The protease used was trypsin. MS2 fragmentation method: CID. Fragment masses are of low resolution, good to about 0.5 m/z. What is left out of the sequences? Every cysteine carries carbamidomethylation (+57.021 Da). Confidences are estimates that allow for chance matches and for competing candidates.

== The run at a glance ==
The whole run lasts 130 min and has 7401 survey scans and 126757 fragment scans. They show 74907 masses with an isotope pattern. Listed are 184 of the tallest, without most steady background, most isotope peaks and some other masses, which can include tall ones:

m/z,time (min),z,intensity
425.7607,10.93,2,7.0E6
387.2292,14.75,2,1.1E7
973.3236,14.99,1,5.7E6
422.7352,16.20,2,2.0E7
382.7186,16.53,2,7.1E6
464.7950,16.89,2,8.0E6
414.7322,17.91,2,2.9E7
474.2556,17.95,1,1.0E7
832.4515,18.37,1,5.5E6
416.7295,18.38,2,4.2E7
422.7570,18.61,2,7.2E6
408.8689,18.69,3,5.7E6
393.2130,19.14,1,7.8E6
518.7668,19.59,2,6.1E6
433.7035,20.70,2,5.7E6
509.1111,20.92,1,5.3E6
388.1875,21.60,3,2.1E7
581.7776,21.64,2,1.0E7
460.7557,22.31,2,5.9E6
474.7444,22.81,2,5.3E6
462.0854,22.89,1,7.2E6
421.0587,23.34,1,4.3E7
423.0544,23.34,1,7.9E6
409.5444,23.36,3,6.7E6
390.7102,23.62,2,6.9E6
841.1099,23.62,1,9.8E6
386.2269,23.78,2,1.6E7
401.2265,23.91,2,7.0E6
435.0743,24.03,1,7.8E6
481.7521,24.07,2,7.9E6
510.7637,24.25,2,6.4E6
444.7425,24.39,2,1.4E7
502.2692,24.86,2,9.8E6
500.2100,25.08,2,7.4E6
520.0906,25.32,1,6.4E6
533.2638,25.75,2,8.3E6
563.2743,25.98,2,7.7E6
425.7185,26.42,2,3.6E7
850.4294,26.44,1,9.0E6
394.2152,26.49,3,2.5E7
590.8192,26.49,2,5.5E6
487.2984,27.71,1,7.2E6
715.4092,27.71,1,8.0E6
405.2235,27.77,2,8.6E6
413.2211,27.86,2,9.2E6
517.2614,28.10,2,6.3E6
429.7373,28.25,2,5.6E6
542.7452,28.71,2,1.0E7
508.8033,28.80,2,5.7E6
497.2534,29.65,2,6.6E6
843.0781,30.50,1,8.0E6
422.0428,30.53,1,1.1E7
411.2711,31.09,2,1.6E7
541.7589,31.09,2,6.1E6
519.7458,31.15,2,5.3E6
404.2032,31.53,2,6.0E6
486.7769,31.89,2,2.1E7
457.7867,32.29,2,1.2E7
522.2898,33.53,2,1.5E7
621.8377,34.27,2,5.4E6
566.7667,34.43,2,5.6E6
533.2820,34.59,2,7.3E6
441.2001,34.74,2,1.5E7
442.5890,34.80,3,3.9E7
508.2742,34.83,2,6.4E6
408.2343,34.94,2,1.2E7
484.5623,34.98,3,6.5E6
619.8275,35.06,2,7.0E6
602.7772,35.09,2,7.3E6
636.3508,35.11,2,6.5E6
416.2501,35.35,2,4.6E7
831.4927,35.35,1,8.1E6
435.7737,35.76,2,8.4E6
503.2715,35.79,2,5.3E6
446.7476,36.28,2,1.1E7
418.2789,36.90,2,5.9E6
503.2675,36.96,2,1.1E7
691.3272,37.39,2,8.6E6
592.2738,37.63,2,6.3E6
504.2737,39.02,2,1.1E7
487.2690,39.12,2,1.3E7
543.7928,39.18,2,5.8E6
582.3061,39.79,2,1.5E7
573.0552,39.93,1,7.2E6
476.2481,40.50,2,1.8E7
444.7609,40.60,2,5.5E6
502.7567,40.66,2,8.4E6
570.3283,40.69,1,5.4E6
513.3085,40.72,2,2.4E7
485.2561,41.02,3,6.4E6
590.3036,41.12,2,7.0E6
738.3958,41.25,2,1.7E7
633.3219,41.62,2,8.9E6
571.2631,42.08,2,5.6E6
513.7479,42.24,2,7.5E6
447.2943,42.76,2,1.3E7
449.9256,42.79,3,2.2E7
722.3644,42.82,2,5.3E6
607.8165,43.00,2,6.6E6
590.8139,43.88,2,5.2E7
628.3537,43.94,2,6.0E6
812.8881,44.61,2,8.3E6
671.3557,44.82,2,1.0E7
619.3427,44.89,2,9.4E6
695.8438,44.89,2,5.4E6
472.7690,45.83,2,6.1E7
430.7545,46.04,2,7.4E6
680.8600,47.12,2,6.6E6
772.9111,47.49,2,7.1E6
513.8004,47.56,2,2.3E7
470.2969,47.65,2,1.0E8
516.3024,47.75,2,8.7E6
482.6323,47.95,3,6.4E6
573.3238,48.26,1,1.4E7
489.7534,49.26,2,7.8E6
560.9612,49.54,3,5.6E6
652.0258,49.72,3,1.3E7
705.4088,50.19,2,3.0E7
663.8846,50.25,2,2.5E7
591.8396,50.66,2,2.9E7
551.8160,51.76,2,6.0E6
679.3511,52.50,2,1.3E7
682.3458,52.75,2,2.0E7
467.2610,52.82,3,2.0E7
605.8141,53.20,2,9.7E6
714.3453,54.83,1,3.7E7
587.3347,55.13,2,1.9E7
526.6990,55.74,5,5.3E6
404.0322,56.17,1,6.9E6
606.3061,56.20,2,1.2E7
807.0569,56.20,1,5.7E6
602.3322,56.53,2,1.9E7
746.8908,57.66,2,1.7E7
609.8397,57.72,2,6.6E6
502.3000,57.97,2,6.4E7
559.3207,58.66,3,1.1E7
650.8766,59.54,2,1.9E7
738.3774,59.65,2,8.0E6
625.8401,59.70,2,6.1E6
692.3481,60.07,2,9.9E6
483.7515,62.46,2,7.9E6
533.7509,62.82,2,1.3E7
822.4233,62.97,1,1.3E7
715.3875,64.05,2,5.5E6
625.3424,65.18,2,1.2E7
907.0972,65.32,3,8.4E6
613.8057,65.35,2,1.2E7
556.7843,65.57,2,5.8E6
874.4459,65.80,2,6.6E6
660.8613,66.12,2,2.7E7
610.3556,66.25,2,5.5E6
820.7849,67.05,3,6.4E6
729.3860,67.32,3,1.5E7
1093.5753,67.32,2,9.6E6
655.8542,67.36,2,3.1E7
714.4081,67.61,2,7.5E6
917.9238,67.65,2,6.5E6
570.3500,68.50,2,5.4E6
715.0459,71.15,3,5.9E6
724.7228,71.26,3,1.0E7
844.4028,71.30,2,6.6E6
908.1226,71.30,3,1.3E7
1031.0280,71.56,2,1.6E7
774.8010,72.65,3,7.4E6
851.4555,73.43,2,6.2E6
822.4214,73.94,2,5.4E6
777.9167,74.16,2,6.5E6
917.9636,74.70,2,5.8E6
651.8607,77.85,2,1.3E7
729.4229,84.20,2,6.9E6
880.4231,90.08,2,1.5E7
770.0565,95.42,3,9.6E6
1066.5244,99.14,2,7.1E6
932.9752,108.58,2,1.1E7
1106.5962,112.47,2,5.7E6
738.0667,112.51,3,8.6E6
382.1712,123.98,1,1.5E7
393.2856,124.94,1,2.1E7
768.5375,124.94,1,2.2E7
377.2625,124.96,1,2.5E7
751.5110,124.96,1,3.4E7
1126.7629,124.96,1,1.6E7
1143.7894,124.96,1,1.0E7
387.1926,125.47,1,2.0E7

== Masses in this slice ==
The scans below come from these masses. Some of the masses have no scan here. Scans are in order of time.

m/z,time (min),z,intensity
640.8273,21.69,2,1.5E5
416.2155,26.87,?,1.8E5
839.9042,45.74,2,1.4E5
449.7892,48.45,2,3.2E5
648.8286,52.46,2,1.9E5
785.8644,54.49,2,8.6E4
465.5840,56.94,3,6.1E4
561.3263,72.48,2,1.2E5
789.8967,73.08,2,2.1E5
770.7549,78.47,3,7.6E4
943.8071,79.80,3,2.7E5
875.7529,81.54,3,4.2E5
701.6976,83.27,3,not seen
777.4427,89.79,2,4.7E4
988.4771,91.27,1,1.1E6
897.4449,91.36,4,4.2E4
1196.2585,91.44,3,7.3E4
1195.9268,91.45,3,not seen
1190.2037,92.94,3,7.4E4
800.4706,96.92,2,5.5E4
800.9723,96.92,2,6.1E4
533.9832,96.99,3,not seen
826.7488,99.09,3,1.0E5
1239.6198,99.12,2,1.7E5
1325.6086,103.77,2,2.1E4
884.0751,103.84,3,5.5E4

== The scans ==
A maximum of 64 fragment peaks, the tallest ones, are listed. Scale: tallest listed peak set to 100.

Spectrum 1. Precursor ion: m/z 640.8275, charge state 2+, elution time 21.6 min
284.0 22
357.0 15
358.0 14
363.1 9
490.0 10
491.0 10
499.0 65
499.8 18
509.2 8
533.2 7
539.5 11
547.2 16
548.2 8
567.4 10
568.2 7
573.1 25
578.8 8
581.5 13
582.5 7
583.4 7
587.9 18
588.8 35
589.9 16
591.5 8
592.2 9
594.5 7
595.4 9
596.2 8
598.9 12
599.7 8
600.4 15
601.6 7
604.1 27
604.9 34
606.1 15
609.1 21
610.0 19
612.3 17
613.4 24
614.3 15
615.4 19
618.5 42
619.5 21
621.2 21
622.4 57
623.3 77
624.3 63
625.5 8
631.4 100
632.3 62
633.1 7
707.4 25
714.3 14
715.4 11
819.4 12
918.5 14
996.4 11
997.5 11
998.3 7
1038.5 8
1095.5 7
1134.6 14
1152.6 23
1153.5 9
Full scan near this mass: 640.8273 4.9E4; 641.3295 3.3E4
First choice: KGGPSFGSTVSEK - 99%
Marked peaks: 363.1: y3 | 613.4: b7-H2O | 631.4: b7 | 707.4: y7 | 819.4: b9 | 918.5: b10 | 1038.5: y10 | 1095.5: y11 | 1134.6: b12 | 1152.6: y12 | 1153.5: y12 13C

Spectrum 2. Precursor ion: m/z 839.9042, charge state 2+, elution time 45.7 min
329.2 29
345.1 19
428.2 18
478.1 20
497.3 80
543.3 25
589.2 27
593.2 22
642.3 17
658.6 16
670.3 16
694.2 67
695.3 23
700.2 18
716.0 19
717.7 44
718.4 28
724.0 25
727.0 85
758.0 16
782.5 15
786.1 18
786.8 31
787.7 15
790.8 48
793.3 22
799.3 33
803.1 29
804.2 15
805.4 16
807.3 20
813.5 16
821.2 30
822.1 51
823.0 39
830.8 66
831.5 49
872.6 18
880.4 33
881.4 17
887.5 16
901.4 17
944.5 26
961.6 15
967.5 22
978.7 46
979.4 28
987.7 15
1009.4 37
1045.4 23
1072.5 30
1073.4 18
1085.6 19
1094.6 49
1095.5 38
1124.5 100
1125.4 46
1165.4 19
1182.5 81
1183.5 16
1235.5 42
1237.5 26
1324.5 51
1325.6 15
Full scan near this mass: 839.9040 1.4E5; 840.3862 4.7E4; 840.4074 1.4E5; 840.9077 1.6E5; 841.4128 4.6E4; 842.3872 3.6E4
First choice: ILQSLDESVTDSDEK - 99%
Marked peaks: 478.1: y4 | 593.2: y5 | 642.3: a6 | 670.3: b6 | 694.2: y6 | 695.3: y6 13C | 727.0: y13^2+ | 793.3: y7 | 799.3: b7 | 830.8: precursor-H2O^2+ | 880.4: y8 | 881.4: y8 13C | 967.5: b9-H2O | 1009.4: y9 | 1124.5: y10 | 1125.4: y10 13C | 1237.5: y11 | 1324.5: y12 | 1325.6: y12 13C

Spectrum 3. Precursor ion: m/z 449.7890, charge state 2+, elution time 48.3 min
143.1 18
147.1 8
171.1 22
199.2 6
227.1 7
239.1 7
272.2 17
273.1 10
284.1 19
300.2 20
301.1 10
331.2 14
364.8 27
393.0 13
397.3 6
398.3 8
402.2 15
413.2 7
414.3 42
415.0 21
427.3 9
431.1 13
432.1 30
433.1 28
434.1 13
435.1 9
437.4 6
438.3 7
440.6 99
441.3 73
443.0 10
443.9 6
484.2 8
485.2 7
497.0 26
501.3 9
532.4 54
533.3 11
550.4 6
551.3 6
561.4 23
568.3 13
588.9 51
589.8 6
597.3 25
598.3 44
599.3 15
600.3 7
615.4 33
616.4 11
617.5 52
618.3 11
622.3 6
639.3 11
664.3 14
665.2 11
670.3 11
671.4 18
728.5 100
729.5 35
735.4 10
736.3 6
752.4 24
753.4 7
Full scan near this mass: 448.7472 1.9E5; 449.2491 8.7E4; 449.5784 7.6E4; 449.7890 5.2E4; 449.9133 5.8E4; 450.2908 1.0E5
First choice: GILNVAAIK - 90%; alternatively GIINVAAIK - 5%
Marked peaks, assuming the first: 143.1: a2 | 147.1: y1 | 171.1: b2 | 284.1: b3 | 331.2: y3 | 364.8: y7^2+ | 398.3: b4 | 402.2: y4 | 440.6: precursor-H2O^2+ | 484.2: y5-NH3 | 501.3: y5 | 550.4: b6-H2O | 568.3: b6 | 615.4: y6 | 616.4: y6 13C | 622.3: b7-NH3 | 639.3: b7 | 728.5: y7 | 729.5: y7 13C | 735.4: b8-NH3 | 736.3: b8-NH3 13C | 752.4: b8 | 753.4: b8 13C

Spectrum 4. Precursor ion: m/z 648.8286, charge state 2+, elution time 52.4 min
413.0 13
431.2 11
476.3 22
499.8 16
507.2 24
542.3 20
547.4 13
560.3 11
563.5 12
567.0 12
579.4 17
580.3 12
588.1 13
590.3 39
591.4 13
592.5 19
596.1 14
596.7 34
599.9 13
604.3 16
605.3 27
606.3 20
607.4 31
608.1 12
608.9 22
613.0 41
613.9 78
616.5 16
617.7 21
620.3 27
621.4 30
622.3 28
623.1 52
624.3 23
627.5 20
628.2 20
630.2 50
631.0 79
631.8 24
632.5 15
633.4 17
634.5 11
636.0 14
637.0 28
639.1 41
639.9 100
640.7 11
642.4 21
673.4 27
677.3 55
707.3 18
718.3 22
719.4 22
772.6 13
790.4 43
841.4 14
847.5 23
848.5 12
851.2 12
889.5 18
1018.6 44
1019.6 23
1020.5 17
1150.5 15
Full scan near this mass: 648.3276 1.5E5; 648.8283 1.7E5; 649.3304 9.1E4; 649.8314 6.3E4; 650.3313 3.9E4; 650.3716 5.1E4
First choice: FMEVISGTGDIK - 99%
Marked peaks: 507.2: b4 | 590.3: y6 | 591.4: y6 13C | 620.3: b5 | 639.9: precursor-H2O^2+ | 677.3: y7 | 707.3: b6 | 790.4: y8 | 889.5: y9 | 1018.6: y10 | 1019.6: y10 13C | 1150.5: b11

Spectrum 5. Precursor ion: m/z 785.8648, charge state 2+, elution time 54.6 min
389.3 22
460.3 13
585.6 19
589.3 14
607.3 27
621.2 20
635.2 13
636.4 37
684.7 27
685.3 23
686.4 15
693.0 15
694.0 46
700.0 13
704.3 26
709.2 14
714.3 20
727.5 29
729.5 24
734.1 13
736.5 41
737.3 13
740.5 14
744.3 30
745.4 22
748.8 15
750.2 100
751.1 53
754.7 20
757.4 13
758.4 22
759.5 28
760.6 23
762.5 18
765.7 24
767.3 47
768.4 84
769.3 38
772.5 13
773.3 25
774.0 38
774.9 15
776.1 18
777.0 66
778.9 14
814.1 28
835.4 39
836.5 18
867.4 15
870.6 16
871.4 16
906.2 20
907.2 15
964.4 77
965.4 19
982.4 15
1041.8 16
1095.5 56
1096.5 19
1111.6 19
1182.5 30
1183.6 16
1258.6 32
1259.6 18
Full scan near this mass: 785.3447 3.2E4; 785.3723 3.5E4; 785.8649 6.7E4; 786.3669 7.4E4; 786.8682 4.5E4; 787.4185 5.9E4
First choice: LAQYMEMDEATLR - 99%
Marked peaks: 389.3: y3 | 460.3: y4 | 589.3: b5-H2O or y5 | 607.3: b5 | 694.0: y11^2+ | 704.3: y6 | 729.5: y12^2+ | 736.5: b6 | 737.3: b6 13C | 777.0: precursor-H2O^2+ | 835.4: y7 | 836.5: y7 13C | 867.4: b7 | 964.4: y8 | 982.4: b8 | 1095.5: y9 | 1096.5: y9 13C | 1111.6: b9 | 1182.5: b10 | 1183.6: b10 13C | 1258.6: y10 | 1259.6: y10 13C

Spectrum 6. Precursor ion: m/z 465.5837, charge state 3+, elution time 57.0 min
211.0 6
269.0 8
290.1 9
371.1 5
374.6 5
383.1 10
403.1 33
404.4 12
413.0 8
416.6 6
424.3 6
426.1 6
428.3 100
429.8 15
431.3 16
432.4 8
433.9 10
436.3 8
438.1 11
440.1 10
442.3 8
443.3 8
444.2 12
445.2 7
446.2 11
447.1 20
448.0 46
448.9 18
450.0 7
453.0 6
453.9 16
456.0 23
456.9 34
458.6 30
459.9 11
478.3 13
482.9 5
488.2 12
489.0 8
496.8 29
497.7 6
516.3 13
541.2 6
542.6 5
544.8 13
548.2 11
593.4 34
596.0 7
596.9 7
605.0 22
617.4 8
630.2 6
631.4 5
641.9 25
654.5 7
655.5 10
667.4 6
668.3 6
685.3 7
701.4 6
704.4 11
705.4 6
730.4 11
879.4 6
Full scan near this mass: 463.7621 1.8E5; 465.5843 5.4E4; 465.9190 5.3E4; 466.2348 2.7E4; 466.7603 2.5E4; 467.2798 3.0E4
First choice: ADLVHSAANLLDR - 99%
Marked peaks: 290.1: y2 | 383.1: b8^2+ | 403.1: y3 | 431.3: b9-H2O^2+ | 440.1: b9^2+ | 459.9: precursor-H2O^3+ | 496.8: b10^2+ | 516.3: y4 | 548.2: y10^2+ | 605.0: y11^2+ | 630.2: y5 | 701.4: y6 | 879.4: b9

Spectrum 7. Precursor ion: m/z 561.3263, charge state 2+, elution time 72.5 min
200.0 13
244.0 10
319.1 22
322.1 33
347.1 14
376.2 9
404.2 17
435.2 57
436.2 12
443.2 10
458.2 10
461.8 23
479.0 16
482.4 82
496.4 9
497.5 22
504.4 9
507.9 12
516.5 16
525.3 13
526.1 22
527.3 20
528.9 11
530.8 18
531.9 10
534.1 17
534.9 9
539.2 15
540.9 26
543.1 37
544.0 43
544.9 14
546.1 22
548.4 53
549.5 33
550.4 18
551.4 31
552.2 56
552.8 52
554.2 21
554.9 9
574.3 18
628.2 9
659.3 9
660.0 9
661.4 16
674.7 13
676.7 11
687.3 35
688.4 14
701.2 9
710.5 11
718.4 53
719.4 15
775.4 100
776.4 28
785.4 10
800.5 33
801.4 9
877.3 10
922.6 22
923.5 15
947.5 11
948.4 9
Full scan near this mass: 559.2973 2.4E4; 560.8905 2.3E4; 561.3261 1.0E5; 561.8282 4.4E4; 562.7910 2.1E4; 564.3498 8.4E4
First choice: AGAFGGLILFR - 99%
Marked peaks: 200.0: b3 | 319.1: a4 | 322.1: y2 | 347.1: b4 | 404.2: b5 | 435.2: y3 | 436.2: y3 13C | 443.2: b6-H2O | 461.8: y8^2+ | 497.5: y9^2+ | 548.4: y4 | 552.2: precursor-H2O^2+ | 574.3: b7 | 661.4: y5 | 687.3: b8 | 688.4: b8 13C | 718.4: y6 | 719.4: y6 13C | 775.4: y7 | 776.4: y7 13C | 800.5: b9 | 801.4: b9 13C | 922.6: y8 | 923.5: y8 13C | 947.5: b10

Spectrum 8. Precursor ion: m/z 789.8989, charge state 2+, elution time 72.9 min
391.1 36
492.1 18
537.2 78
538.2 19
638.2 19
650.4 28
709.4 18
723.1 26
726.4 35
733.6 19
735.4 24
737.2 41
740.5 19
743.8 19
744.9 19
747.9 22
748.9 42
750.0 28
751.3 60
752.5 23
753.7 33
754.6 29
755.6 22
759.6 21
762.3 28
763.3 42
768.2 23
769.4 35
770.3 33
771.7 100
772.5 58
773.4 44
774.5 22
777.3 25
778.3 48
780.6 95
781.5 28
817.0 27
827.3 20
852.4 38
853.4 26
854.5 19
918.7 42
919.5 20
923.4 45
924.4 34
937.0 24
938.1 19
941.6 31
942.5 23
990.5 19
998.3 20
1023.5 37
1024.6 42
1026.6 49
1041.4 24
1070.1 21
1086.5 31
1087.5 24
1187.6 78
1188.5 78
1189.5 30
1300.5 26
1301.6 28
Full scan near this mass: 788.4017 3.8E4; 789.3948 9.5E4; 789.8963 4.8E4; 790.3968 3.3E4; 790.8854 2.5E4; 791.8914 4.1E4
First choice: NYITYATTLFQDK at M+1 - 99%
Marked peaks: 391.1: b3 | 492.1: b4 | 537.2: y4 | 538.2: y4 13C | 638.2: b5-NH3 | 650.4: y5 | 726.4: b6 | 751.3: y6 | 752.5: y6 13C | 780.6: precursor-H2O^2+ | 827.3: b7 | 852.4: y7 | 853.4: y7 13C | 923.4: y8 | 1023.5: b9-H2O | 1041.4: b9 | 1086.5: y9 | 1087.5: y9 13C | 1187.6: y10 | 1188.5: b10 | 1189.5: b10 13C | 1300.5: y11

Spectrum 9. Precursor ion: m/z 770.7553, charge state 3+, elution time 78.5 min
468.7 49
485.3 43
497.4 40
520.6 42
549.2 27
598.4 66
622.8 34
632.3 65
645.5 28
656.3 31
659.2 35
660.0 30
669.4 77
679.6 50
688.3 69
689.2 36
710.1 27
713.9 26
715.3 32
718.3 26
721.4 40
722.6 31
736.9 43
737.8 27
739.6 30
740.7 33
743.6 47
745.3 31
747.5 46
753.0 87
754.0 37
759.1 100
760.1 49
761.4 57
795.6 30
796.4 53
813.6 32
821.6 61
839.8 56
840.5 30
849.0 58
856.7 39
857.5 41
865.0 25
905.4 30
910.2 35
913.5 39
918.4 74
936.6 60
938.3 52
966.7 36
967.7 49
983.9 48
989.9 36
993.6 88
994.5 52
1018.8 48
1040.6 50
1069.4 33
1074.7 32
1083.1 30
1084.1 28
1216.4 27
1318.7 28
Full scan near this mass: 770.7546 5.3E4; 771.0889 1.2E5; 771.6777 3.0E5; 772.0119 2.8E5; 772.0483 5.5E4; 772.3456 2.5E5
First choice: SFAAVGVDPAVM(+15.99)GVGPAVAIPAAVK - 90%
Marked peaks: 485.3: y5 | 598.4: y6 | 632.3: b7 | 669.4: y7 | 688.3: b15^2+ | 821.6: b18^2+ | 840.5: y18^2+ | 913.5: b20^2+ | 936.6: y10 | 967.7: y21^2+ | 993.6: y11 | 994.5: y11 13C

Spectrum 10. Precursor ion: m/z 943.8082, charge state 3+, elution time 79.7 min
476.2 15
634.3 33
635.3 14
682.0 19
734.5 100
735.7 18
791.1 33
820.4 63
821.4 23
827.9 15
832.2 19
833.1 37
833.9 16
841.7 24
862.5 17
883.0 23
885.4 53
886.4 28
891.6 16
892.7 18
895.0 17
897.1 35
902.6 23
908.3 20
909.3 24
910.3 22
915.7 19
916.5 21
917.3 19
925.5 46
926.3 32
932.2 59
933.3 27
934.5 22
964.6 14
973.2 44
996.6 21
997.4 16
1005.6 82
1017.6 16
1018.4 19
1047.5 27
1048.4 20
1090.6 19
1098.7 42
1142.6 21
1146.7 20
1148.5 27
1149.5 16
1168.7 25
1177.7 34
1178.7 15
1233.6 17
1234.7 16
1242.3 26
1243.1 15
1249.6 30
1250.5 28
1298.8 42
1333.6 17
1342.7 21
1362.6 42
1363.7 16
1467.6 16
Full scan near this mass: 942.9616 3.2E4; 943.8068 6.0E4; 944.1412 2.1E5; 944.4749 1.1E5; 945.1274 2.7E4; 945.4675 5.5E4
First choice: EVYAHWVPEENIITTNLWSAELSK - 90%
Marked peaks: 476.2: y4 | 634.3: y6 | 635.3: y6 13C | 682.0: y12^2+ | 734.5: b12^2+ | 791.1: b13^2+ | 820.4: y7 | 821.4: y7 13C | 841.7: b14^2+ | 883.0: b15-H2O^2+ | 885.4: b7 | 886.4: b7 13C | 973.2: y17^2+ | 996.6: b17-H2O^2+ | 1005.6: b17^2+ | 1047.5: y9 | 1048.4: y9 13C | 1098.7: b18^2+ | 1148.5: y10 | 1149.5: y10 13C | 1168.7: b20-H2O^2+ | 1177.7: b20^2+ | 1242.3: b21^2+ | 1249.6: y11 | 1250.5: y11 13C | 1298.8: b22^2+ | 1362.6: y12 | 1363.7: y12 13C | 1467.6: b12

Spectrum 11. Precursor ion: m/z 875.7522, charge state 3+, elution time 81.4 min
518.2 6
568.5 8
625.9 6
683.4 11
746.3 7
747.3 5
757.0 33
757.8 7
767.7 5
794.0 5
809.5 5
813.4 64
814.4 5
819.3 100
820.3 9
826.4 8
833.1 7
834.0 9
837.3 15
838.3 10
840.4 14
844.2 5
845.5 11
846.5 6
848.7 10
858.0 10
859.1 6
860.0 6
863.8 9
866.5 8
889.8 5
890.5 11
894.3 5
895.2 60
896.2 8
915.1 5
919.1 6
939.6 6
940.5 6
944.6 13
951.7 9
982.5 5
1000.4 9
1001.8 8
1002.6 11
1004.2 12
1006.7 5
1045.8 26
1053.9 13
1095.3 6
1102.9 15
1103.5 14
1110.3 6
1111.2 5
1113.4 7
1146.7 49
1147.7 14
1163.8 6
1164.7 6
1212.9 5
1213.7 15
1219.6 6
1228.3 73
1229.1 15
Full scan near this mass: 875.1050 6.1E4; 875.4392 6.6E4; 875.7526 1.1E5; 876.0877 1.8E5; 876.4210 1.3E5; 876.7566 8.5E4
First choice: AVYSDSDVYLFDDPLSALDAHVGR - 99%
Marked peaks: 518.2: b5-H2O | 568.5: y11^2+ | 625.9: y12^2+ | 683.4: y13^2+ | 757.0: y14^2+ | 813.4: y15^2+ | 819.3: y22^3+ or b8-H2O | 837.3: b8 | 895.2: y16^2+ | 944.6: y17^2+ | 982.5: b9-H2O | 1000.4: b9 | 1045.8: y19^2+ | 1102.9: y20^2+ | 1113.4: b10 | 1146.7: y21^2+ | 1228.3: y22^2+

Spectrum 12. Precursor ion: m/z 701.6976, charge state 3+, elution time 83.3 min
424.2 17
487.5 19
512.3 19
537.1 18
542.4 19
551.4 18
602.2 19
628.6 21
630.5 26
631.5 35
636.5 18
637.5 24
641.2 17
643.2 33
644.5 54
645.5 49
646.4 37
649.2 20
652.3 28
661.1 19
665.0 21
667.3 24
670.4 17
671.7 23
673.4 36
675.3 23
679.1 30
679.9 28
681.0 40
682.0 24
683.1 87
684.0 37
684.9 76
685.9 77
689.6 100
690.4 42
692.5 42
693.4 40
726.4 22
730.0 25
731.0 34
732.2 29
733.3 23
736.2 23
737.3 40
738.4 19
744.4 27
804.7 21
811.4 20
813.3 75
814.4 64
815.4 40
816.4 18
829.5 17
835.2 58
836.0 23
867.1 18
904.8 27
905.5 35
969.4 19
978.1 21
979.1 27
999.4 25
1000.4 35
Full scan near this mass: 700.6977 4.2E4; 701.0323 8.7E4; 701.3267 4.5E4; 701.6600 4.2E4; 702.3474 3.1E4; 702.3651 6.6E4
First choice: FEGVPMAPPDPILGVSEAFK at M+2 - 40%; alternatively none of these - 60%
Marked peaks: 512.3: b5-H2O or b10-H2O^2+ | 683.1: b13^2+ | 737.3: y7 | 738.4: y7 13C | 804.7: b16^2+ | 811.4: b8-H2O | 829.5: b8 | 835.2: y16^2+

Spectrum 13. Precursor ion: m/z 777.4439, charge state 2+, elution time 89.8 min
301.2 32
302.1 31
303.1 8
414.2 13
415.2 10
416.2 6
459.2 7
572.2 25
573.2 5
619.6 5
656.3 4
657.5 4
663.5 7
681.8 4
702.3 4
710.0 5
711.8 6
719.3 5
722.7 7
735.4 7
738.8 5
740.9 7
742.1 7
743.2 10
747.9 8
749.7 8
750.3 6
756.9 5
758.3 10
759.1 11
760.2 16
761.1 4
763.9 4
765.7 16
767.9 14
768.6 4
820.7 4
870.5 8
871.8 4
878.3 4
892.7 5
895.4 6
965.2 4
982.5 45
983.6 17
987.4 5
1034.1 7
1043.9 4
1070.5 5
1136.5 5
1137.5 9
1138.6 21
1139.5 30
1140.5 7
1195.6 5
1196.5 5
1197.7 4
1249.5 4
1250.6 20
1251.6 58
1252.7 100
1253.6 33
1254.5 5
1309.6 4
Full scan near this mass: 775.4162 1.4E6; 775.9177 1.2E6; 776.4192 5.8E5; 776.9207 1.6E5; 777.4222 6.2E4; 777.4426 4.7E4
First choice: DQIDPARIEVLRK at M+1 - 30%; alternatively AVEQVRLADRQLR - 10%; alternatively none of these - 60%
Marked peaks, assuming the first: 719.3: y12^2+ | 767.9: precursor-H2O^2+ | 895.4: y7-H2O | 1137.5: b10 | 1250.6: b11 | 1309.6: y11

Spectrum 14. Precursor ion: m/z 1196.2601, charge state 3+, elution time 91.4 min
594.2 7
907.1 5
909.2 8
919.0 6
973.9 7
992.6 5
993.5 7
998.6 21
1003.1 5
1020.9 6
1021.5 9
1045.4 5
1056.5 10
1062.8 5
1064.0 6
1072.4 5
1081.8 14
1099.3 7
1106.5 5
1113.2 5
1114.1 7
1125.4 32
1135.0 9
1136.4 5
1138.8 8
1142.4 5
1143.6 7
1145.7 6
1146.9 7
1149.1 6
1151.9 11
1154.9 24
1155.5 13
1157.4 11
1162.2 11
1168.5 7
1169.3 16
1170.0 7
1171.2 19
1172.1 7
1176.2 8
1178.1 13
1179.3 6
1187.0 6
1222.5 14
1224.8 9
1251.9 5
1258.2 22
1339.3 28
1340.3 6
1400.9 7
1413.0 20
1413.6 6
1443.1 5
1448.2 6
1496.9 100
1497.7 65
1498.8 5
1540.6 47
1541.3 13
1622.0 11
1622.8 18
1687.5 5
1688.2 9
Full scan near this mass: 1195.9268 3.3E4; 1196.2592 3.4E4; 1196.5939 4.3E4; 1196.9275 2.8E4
First choice: IVMYSPAFYAACTAGGIASCGLTHMAVTPLDLVK at M+1 - 90%
Marked peaks: 594.2: b5 | 907.1: y17^2+ | 1021.5: y30-H2O^3+ or y30-NH3^3+ | 1056.5: y21^2+ | 1072.4: b9 | 1081.8: y31^3+ | 1106.5: y22^2+ | 1125.4: y32^3+ | 1143.6: b10 | 1222.5: y24^2+ | 1339.3: y26^2+ | 1413.0: y27^2+ | 1448.2: y28^2+ | 1496.9: y29^2+ | 1540.6: y30^2+ | 1622.0: y31^2+ | 1687.5: y32^2+

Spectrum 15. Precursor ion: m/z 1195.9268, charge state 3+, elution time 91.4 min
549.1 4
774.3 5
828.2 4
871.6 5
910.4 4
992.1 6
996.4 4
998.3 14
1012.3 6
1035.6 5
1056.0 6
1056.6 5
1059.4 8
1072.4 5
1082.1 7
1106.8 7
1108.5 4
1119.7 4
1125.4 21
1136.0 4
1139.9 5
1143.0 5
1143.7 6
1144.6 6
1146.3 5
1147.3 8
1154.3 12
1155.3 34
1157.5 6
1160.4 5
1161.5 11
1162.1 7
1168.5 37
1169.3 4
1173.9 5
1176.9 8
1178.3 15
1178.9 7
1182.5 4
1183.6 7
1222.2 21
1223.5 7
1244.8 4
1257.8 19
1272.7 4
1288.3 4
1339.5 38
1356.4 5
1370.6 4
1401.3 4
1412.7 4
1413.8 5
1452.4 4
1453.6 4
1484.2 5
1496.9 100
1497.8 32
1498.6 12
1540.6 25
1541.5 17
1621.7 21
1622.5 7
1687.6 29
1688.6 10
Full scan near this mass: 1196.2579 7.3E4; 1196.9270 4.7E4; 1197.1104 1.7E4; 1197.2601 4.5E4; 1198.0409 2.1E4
First choice: IVMYSPAFYAACTAGGIASCGLTHMAVTPLDLVK - 90%
Marked peaks: 871.6: y16^2+ | 992.1: y19^2+ | 998.3: y29^3+ | 1056.0: y21^2+ | 1072.4: b9 | 1106.8: y22^2+ | 1125.4: y32^3+ or b10-H2O | 1143.7: b10 | 1222.2: y24^2+ | 1257.8: y25^2+ | 1339.5: y26^2+ | 1401.3: b27^2+ | 1412.7: y27^2+ | 1496.9: y29^2+ | 1540.6: y30^2+ | 1621.7: y31^2+ | 1687.6: y32^2+

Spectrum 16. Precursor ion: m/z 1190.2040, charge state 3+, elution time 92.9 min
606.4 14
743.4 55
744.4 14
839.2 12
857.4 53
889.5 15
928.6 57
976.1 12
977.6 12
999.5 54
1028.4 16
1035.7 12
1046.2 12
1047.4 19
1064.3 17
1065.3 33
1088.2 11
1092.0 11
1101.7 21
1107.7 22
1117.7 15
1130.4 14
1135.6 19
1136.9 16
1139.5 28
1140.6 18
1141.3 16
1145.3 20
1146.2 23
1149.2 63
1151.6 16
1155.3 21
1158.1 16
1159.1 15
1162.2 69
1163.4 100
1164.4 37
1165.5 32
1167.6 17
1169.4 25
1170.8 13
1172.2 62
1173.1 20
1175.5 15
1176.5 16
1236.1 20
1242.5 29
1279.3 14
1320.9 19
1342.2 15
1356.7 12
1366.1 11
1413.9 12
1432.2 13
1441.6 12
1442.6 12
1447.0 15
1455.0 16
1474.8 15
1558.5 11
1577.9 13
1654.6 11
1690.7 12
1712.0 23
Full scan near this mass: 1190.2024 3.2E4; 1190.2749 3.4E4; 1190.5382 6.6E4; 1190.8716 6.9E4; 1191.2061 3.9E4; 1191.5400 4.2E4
First choice: DAEVYEEDLVDYDEEVENAVDGAAANPSVDVVK - 90%
Marked peaks: 743.4: y7 | 744.4: y7 13C | 857.4: y8 | 928.6: y9 | 999.5: y10 | 1064.3: b9 or y21^2+ | 1146.2: y22^2+ | 1163.4: b10 | 1164.4: b10 13C | 1242.5: y13 | 1320.9: b24^2+ | 1356.7: b25^2+ | 1441.6: b12 | 1442.6: b12 13C | 1577.9: y29^2+ | 1712.0: b32^2+

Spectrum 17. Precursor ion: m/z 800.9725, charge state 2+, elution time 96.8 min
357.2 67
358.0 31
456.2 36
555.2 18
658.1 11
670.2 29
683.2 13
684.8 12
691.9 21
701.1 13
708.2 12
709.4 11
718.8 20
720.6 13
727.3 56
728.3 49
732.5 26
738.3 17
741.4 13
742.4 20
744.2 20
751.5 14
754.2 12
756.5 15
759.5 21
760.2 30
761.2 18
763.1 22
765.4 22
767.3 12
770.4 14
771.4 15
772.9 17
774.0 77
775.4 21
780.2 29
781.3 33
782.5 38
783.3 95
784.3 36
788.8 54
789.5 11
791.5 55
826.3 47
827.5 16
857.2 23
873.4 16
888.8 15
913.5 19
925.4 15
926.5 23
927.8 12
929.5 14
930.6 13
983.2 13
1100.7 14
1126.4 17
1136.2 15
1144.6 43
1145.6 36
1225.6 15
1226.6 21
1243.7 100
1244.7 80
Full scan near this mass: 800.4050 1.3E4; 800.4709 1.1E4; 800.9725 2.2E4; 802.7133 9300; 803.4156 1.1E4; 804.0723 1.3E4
First choice: VSIFDLVVGDVVPLK at M+1 - 99%
Marked peaks: 357.2: y3 | 456.2: y4 | 555.2: y5 | 670.2: y6 | 727.3: y7 | 791.5: precursor-H2O^2+ | 826.3: y8 | 873.4: b8 | 925.4: y9 | 1126.4: b11-H2O | 1144.6: b11 | 1145.6: b11 13C | 1225.6: b12-H2O | 1243.7: b12 | 1244.7: b12 13C

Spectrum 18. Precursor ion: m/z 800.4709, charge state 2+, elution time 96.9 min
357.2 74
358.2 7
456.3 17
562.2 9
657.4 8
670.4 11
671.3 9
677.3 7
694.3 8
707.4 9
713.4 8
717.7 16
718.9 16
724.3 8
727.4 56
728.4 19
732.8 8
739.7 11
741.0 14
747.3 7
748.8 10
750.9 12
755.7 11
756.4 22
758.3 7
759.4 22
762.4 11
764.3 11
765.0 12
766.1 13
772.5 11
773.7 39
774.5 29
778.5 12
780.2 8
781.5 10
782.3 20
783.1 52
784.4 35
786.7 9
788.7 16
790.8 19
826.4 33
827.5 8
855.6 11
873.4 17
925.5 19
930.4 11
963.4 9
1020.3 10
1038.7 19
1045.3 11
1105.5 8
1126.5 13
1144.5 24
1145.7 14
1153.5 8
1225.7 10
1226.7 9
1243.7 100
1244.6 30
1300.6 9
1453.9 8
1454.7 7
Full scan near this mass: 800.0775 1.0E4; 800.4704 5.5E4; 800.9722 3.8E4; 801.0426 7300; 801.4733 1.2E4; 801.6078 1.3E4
First choice: VSIFDLVVGDVVPLK - 99%
Marked peaks: 357.2: y3 | 358.2: y3 13C | 456.3: y4 | 562.2: b5 | 657.4: b6-H2O | 670.4: y6 | 707.4: y13^2+ | 727.4: y7 | 728.4: y7 13C | 750.9: y14^2+ | 756.4: b7-H2O | 826.4: y8 | 827.5: y8 13C | 873.4: b8 | 925.5: y9 | 930.4: b9 | 1038.7: y10 | 1126.5: b11-H2O | 1144.5: b11 | 1145.7: b11 13C | 1153.5: y11 | 1225.7: b12-H2O | 1226.7: b12-H2O 13C | 1243.7: b12 | 1244.6: b12 13C | 1300.6: y12 | 1453.9: b14 | 1454.7: b14 13C

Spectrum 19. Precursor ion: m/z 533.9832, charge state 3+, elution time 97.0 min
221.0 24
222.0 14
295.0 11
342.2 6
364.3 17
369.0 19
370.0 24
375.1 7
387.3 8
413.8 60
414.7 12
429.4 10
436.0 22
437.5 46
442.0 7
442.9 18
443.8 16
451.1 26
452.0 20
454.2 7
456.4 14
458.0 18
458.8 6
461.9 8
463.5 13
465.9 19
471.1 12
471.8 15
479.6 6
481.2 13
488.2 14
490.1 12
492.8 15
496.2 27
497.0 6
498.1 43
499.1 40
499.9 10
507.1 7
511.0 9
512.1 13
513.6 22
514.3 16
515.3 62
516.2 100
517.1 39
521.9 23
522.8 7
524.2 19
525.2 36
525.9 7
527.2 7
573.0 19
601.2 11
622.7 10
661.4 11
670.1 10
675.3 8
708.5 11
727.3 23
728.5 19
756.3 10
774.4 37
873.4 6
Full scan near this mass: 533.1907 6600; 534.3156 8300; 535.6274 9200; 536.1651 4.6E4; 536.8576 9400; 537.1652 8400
First choice: VSIFDLVVGDVVPLK - 90%
Marked peaks: 364.3: y7^2+ | 413.8: y8^2+ | 437.5: b8^2+ | 456.4: y4 | 463.5: y9^2+ | 465.9: b9^2+ | 573.0: b11^2+ | 622.7: b12^2+ | 675.3: b6 | 727.3: y7 or b14^2+ | 774.4: b7 | 873.4: b8

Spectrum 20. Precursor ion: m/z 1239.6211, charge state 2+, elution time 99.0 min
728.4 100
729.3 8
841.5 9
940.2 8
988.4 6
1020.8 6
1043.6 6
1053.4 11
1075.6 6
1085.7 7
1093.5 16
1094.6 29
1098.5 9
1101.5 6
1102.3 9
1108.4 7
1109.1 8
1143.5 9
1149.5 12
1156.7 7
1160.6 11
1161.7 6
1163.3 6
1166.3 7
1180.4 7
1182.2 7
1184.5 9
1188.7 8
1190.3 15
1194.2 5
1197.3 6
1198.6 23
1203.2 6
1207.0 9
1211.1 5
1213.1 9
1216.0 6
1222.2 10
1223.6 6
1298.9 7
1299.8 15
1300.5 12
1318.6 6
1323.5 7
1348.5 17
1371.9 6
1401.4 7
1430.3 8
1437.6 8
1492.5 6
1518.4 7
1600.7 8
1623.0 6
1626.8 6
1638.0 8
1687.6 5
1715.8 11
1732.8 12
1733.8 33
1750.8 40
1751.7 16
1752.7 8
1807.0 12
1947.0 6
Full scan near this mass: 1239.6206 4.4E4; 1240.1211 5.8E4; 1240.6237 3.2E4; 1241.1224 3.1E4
First choice: SILSQSFDYNYGDFIPVLRPF - 99%
Marked peaks: 728.4: y6 | 729.3: y6 13C | 841.5: y7 | 1085.7: y9-H2O | 1143.5: y10-NH3 | 1160.6: y10 | 1161.7: y10 13C | 1318.6: b11 | 1437.6: y12 | 1600.7: y13 | 1715.8: y14 | 1732.8: b15-H2O | 1733.8: b15-NH3 | 1750.8: b15 | 1751.7: b15 13C | 1947.0: b17

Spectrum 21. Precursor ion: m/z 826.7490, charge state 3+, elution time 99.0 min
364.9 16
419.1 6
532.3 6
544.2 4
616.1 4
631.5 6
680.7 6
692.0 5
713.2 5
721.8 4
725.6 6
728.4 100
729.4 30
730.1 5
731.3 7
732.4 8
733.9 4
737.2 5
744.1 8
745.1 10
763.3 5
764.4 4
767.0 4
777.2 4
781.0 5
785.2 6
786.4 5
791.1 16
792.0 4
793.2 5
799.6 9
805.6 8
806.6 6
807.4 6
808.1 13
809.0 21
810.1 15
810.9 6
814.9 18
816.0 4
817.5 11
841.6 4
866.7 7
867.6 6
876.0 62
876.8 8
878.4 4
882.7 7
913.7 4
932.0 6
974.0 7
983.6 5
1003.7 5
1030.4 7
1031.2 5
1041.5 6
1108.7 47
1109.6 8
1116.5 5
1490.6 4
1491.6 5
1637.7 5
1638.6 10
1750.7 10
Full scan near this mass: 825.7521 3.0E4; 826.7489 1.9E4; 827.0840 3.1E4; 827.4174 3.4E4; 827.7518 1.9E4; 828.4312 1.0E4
Same neutral mass as scan 20, in a different charge state and at about the same time. Shared peaks include that scan's b15, y6 and y7.
First choice: SILSQSFDYNYGDFIPVLRPF - 99%
Marked peaks: 364.9: y6^2+ | 419.1: y3 | 532.3: y4 | 631.5: y5 | 728.4: y6 | 729.4: y6 13C | 763.3: b7 | 841.6: y7 | 876.0: b15^2+ | 878.4: b8 | 932.0: y15^2+ | 974.0: b17^2+ | 1041.5: b9 | 1108.7: b19^2+ | 1490.6: b13 | 1491.6: b13 13C | 1637.7: b14 | 1750.7: b15

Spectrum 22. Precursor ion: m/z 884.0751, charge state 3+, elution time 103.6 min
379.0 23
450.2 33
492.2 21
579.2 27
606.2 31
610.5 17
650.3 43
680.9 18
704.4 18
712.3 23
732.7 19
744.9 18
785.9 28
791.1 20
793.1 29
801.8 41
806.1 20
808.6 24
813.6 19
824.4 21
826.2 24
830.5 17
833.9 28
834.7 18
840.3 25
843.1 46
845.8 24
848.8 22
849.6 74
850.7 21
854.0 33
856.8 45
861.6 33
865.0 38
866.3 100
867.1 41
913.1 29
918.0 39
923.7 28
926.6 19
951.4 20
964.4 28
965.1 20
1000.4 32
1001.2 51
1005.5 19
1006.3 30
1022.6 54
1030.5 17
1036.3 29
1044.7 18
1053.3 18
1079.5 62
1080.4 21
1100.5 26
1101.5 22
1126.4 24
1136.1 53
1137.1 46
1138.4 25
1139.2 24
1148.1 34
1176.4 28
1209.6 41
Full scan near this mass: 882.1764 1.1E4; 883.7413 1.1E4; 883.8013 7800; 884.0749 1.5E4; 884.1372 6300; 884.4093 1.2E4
First choice: DFGGASASSDPAILAYDDFVAEAFGR at M+1 - 90%
Marked peaks: 379.0: y3 | 450.2: y4 | 579.2: y5 | 606.2: b7 | 650.3: y6 | 680.9: b15^2+ or y12^2+ | 951.4: b19^2+ | 1000.4: b20^2+ | 1022.6: y19^2+ | 1036.3: b21^2+ | 1100.5: b22^2+ | 1126.4: y10 | 1136.1: b23^2+ | 1176.4: b13 | 1209.6: b24^2+

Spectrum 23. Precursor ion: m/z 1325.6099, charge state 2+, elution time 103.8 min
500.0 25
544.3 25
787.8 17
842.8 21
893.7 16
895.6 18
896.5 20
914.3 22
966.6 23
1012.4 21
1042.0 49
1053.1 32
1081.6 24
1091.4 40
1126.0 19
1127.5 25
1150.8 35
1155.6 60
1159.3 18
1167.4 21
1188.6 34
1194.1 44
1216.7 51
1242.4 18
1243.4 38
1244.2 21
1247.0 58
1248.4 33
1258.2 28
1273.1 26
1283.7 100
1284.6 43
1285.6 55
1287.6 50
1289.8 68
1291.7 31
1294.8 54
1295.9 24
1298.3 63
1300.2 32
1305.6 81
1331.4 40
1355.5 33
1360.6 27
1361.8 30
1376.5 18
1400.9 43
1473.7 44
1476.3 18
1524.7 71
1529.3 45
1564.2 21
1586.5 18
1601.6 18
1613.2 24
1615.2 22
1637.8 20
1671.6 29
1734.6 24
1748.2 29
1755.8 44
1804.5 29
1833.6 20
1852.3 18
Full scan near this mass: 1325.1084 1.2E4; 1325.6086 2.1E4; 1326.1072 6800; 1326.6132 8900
First choice: DFGGASASSDPAILAYDDFVAEAFGR at M+1 - 80%; alternatively none of these - 20%
Marked peaks: 895.6: b10 | 896.5: y8 | 1194.1: y24^2+ | 1289.8: y11 or b14 | 1360.6: y12 or b15 | 1473.7: y13

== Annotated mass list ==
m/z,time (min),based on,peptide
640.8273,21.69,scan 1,KGGPSFGSTVSEK
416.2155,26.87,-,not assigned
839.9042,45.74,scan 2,ILQSLDESVTDSDEK
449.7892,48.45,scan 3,GILNVAAIK
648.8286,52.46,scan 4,FMEVISGTGDIK
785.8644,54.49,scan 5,LAQYMEMDEATLR
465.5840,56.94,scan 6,ADLVHSAANLLDR
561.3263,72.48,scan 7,AGAFGGLILFR
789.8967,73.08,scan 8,NYITYATTLFQDK at M+1
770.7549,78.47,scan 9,SFAAVGVDPAVM(+15.99)GVGPAVAIPAAVK
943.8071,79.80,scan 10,EVYAHWVPEENIITTNLWSAELSK
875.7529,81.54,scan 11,AVYSDSDVYLFDDPLSALDAHVGR
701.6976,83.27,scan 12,FEGVPMAPPDPILGVSEAFK at M+2 (only a guess)
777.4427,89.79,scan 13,DQIDPARIEVLRK at M+1 (only a guess)
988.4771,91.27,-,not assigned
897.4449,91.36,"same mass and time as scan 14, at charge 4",IVMYSPAFYAACTAGGIASCGLTHMAVTPLDLVK at M+1
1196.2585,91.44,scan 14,IVMYSPAFYAACTAGGIASCGLTHMAVTPLDLVK at M+1
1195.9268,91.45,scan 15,IVMYSPAFYAACTAGGIASCGLTHMAVTPLDLVK
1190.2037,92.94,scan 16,DAEVYEEDLVDYDEEVENAVDGAAANPSVDVVK
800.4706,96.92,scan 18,VSIFDLVVGDVVPLK
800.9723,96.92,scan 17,VSIFDLVVGDVVPLK at M+1
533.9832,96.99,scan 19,VSIFDLVVGDVVPLK
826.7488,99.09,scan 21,SILSQSFDYNYGDFIPVLRPF
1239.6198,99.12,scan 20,SILSQSFDYNYGDFIPVLRPF
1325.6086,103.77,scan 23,DFGGASASSDPAILAYDDFVAEAFGR at M+1 (uncertain)
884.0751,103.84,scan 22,DFGGASASSDPAILAYDDFVAEAFGR at M+1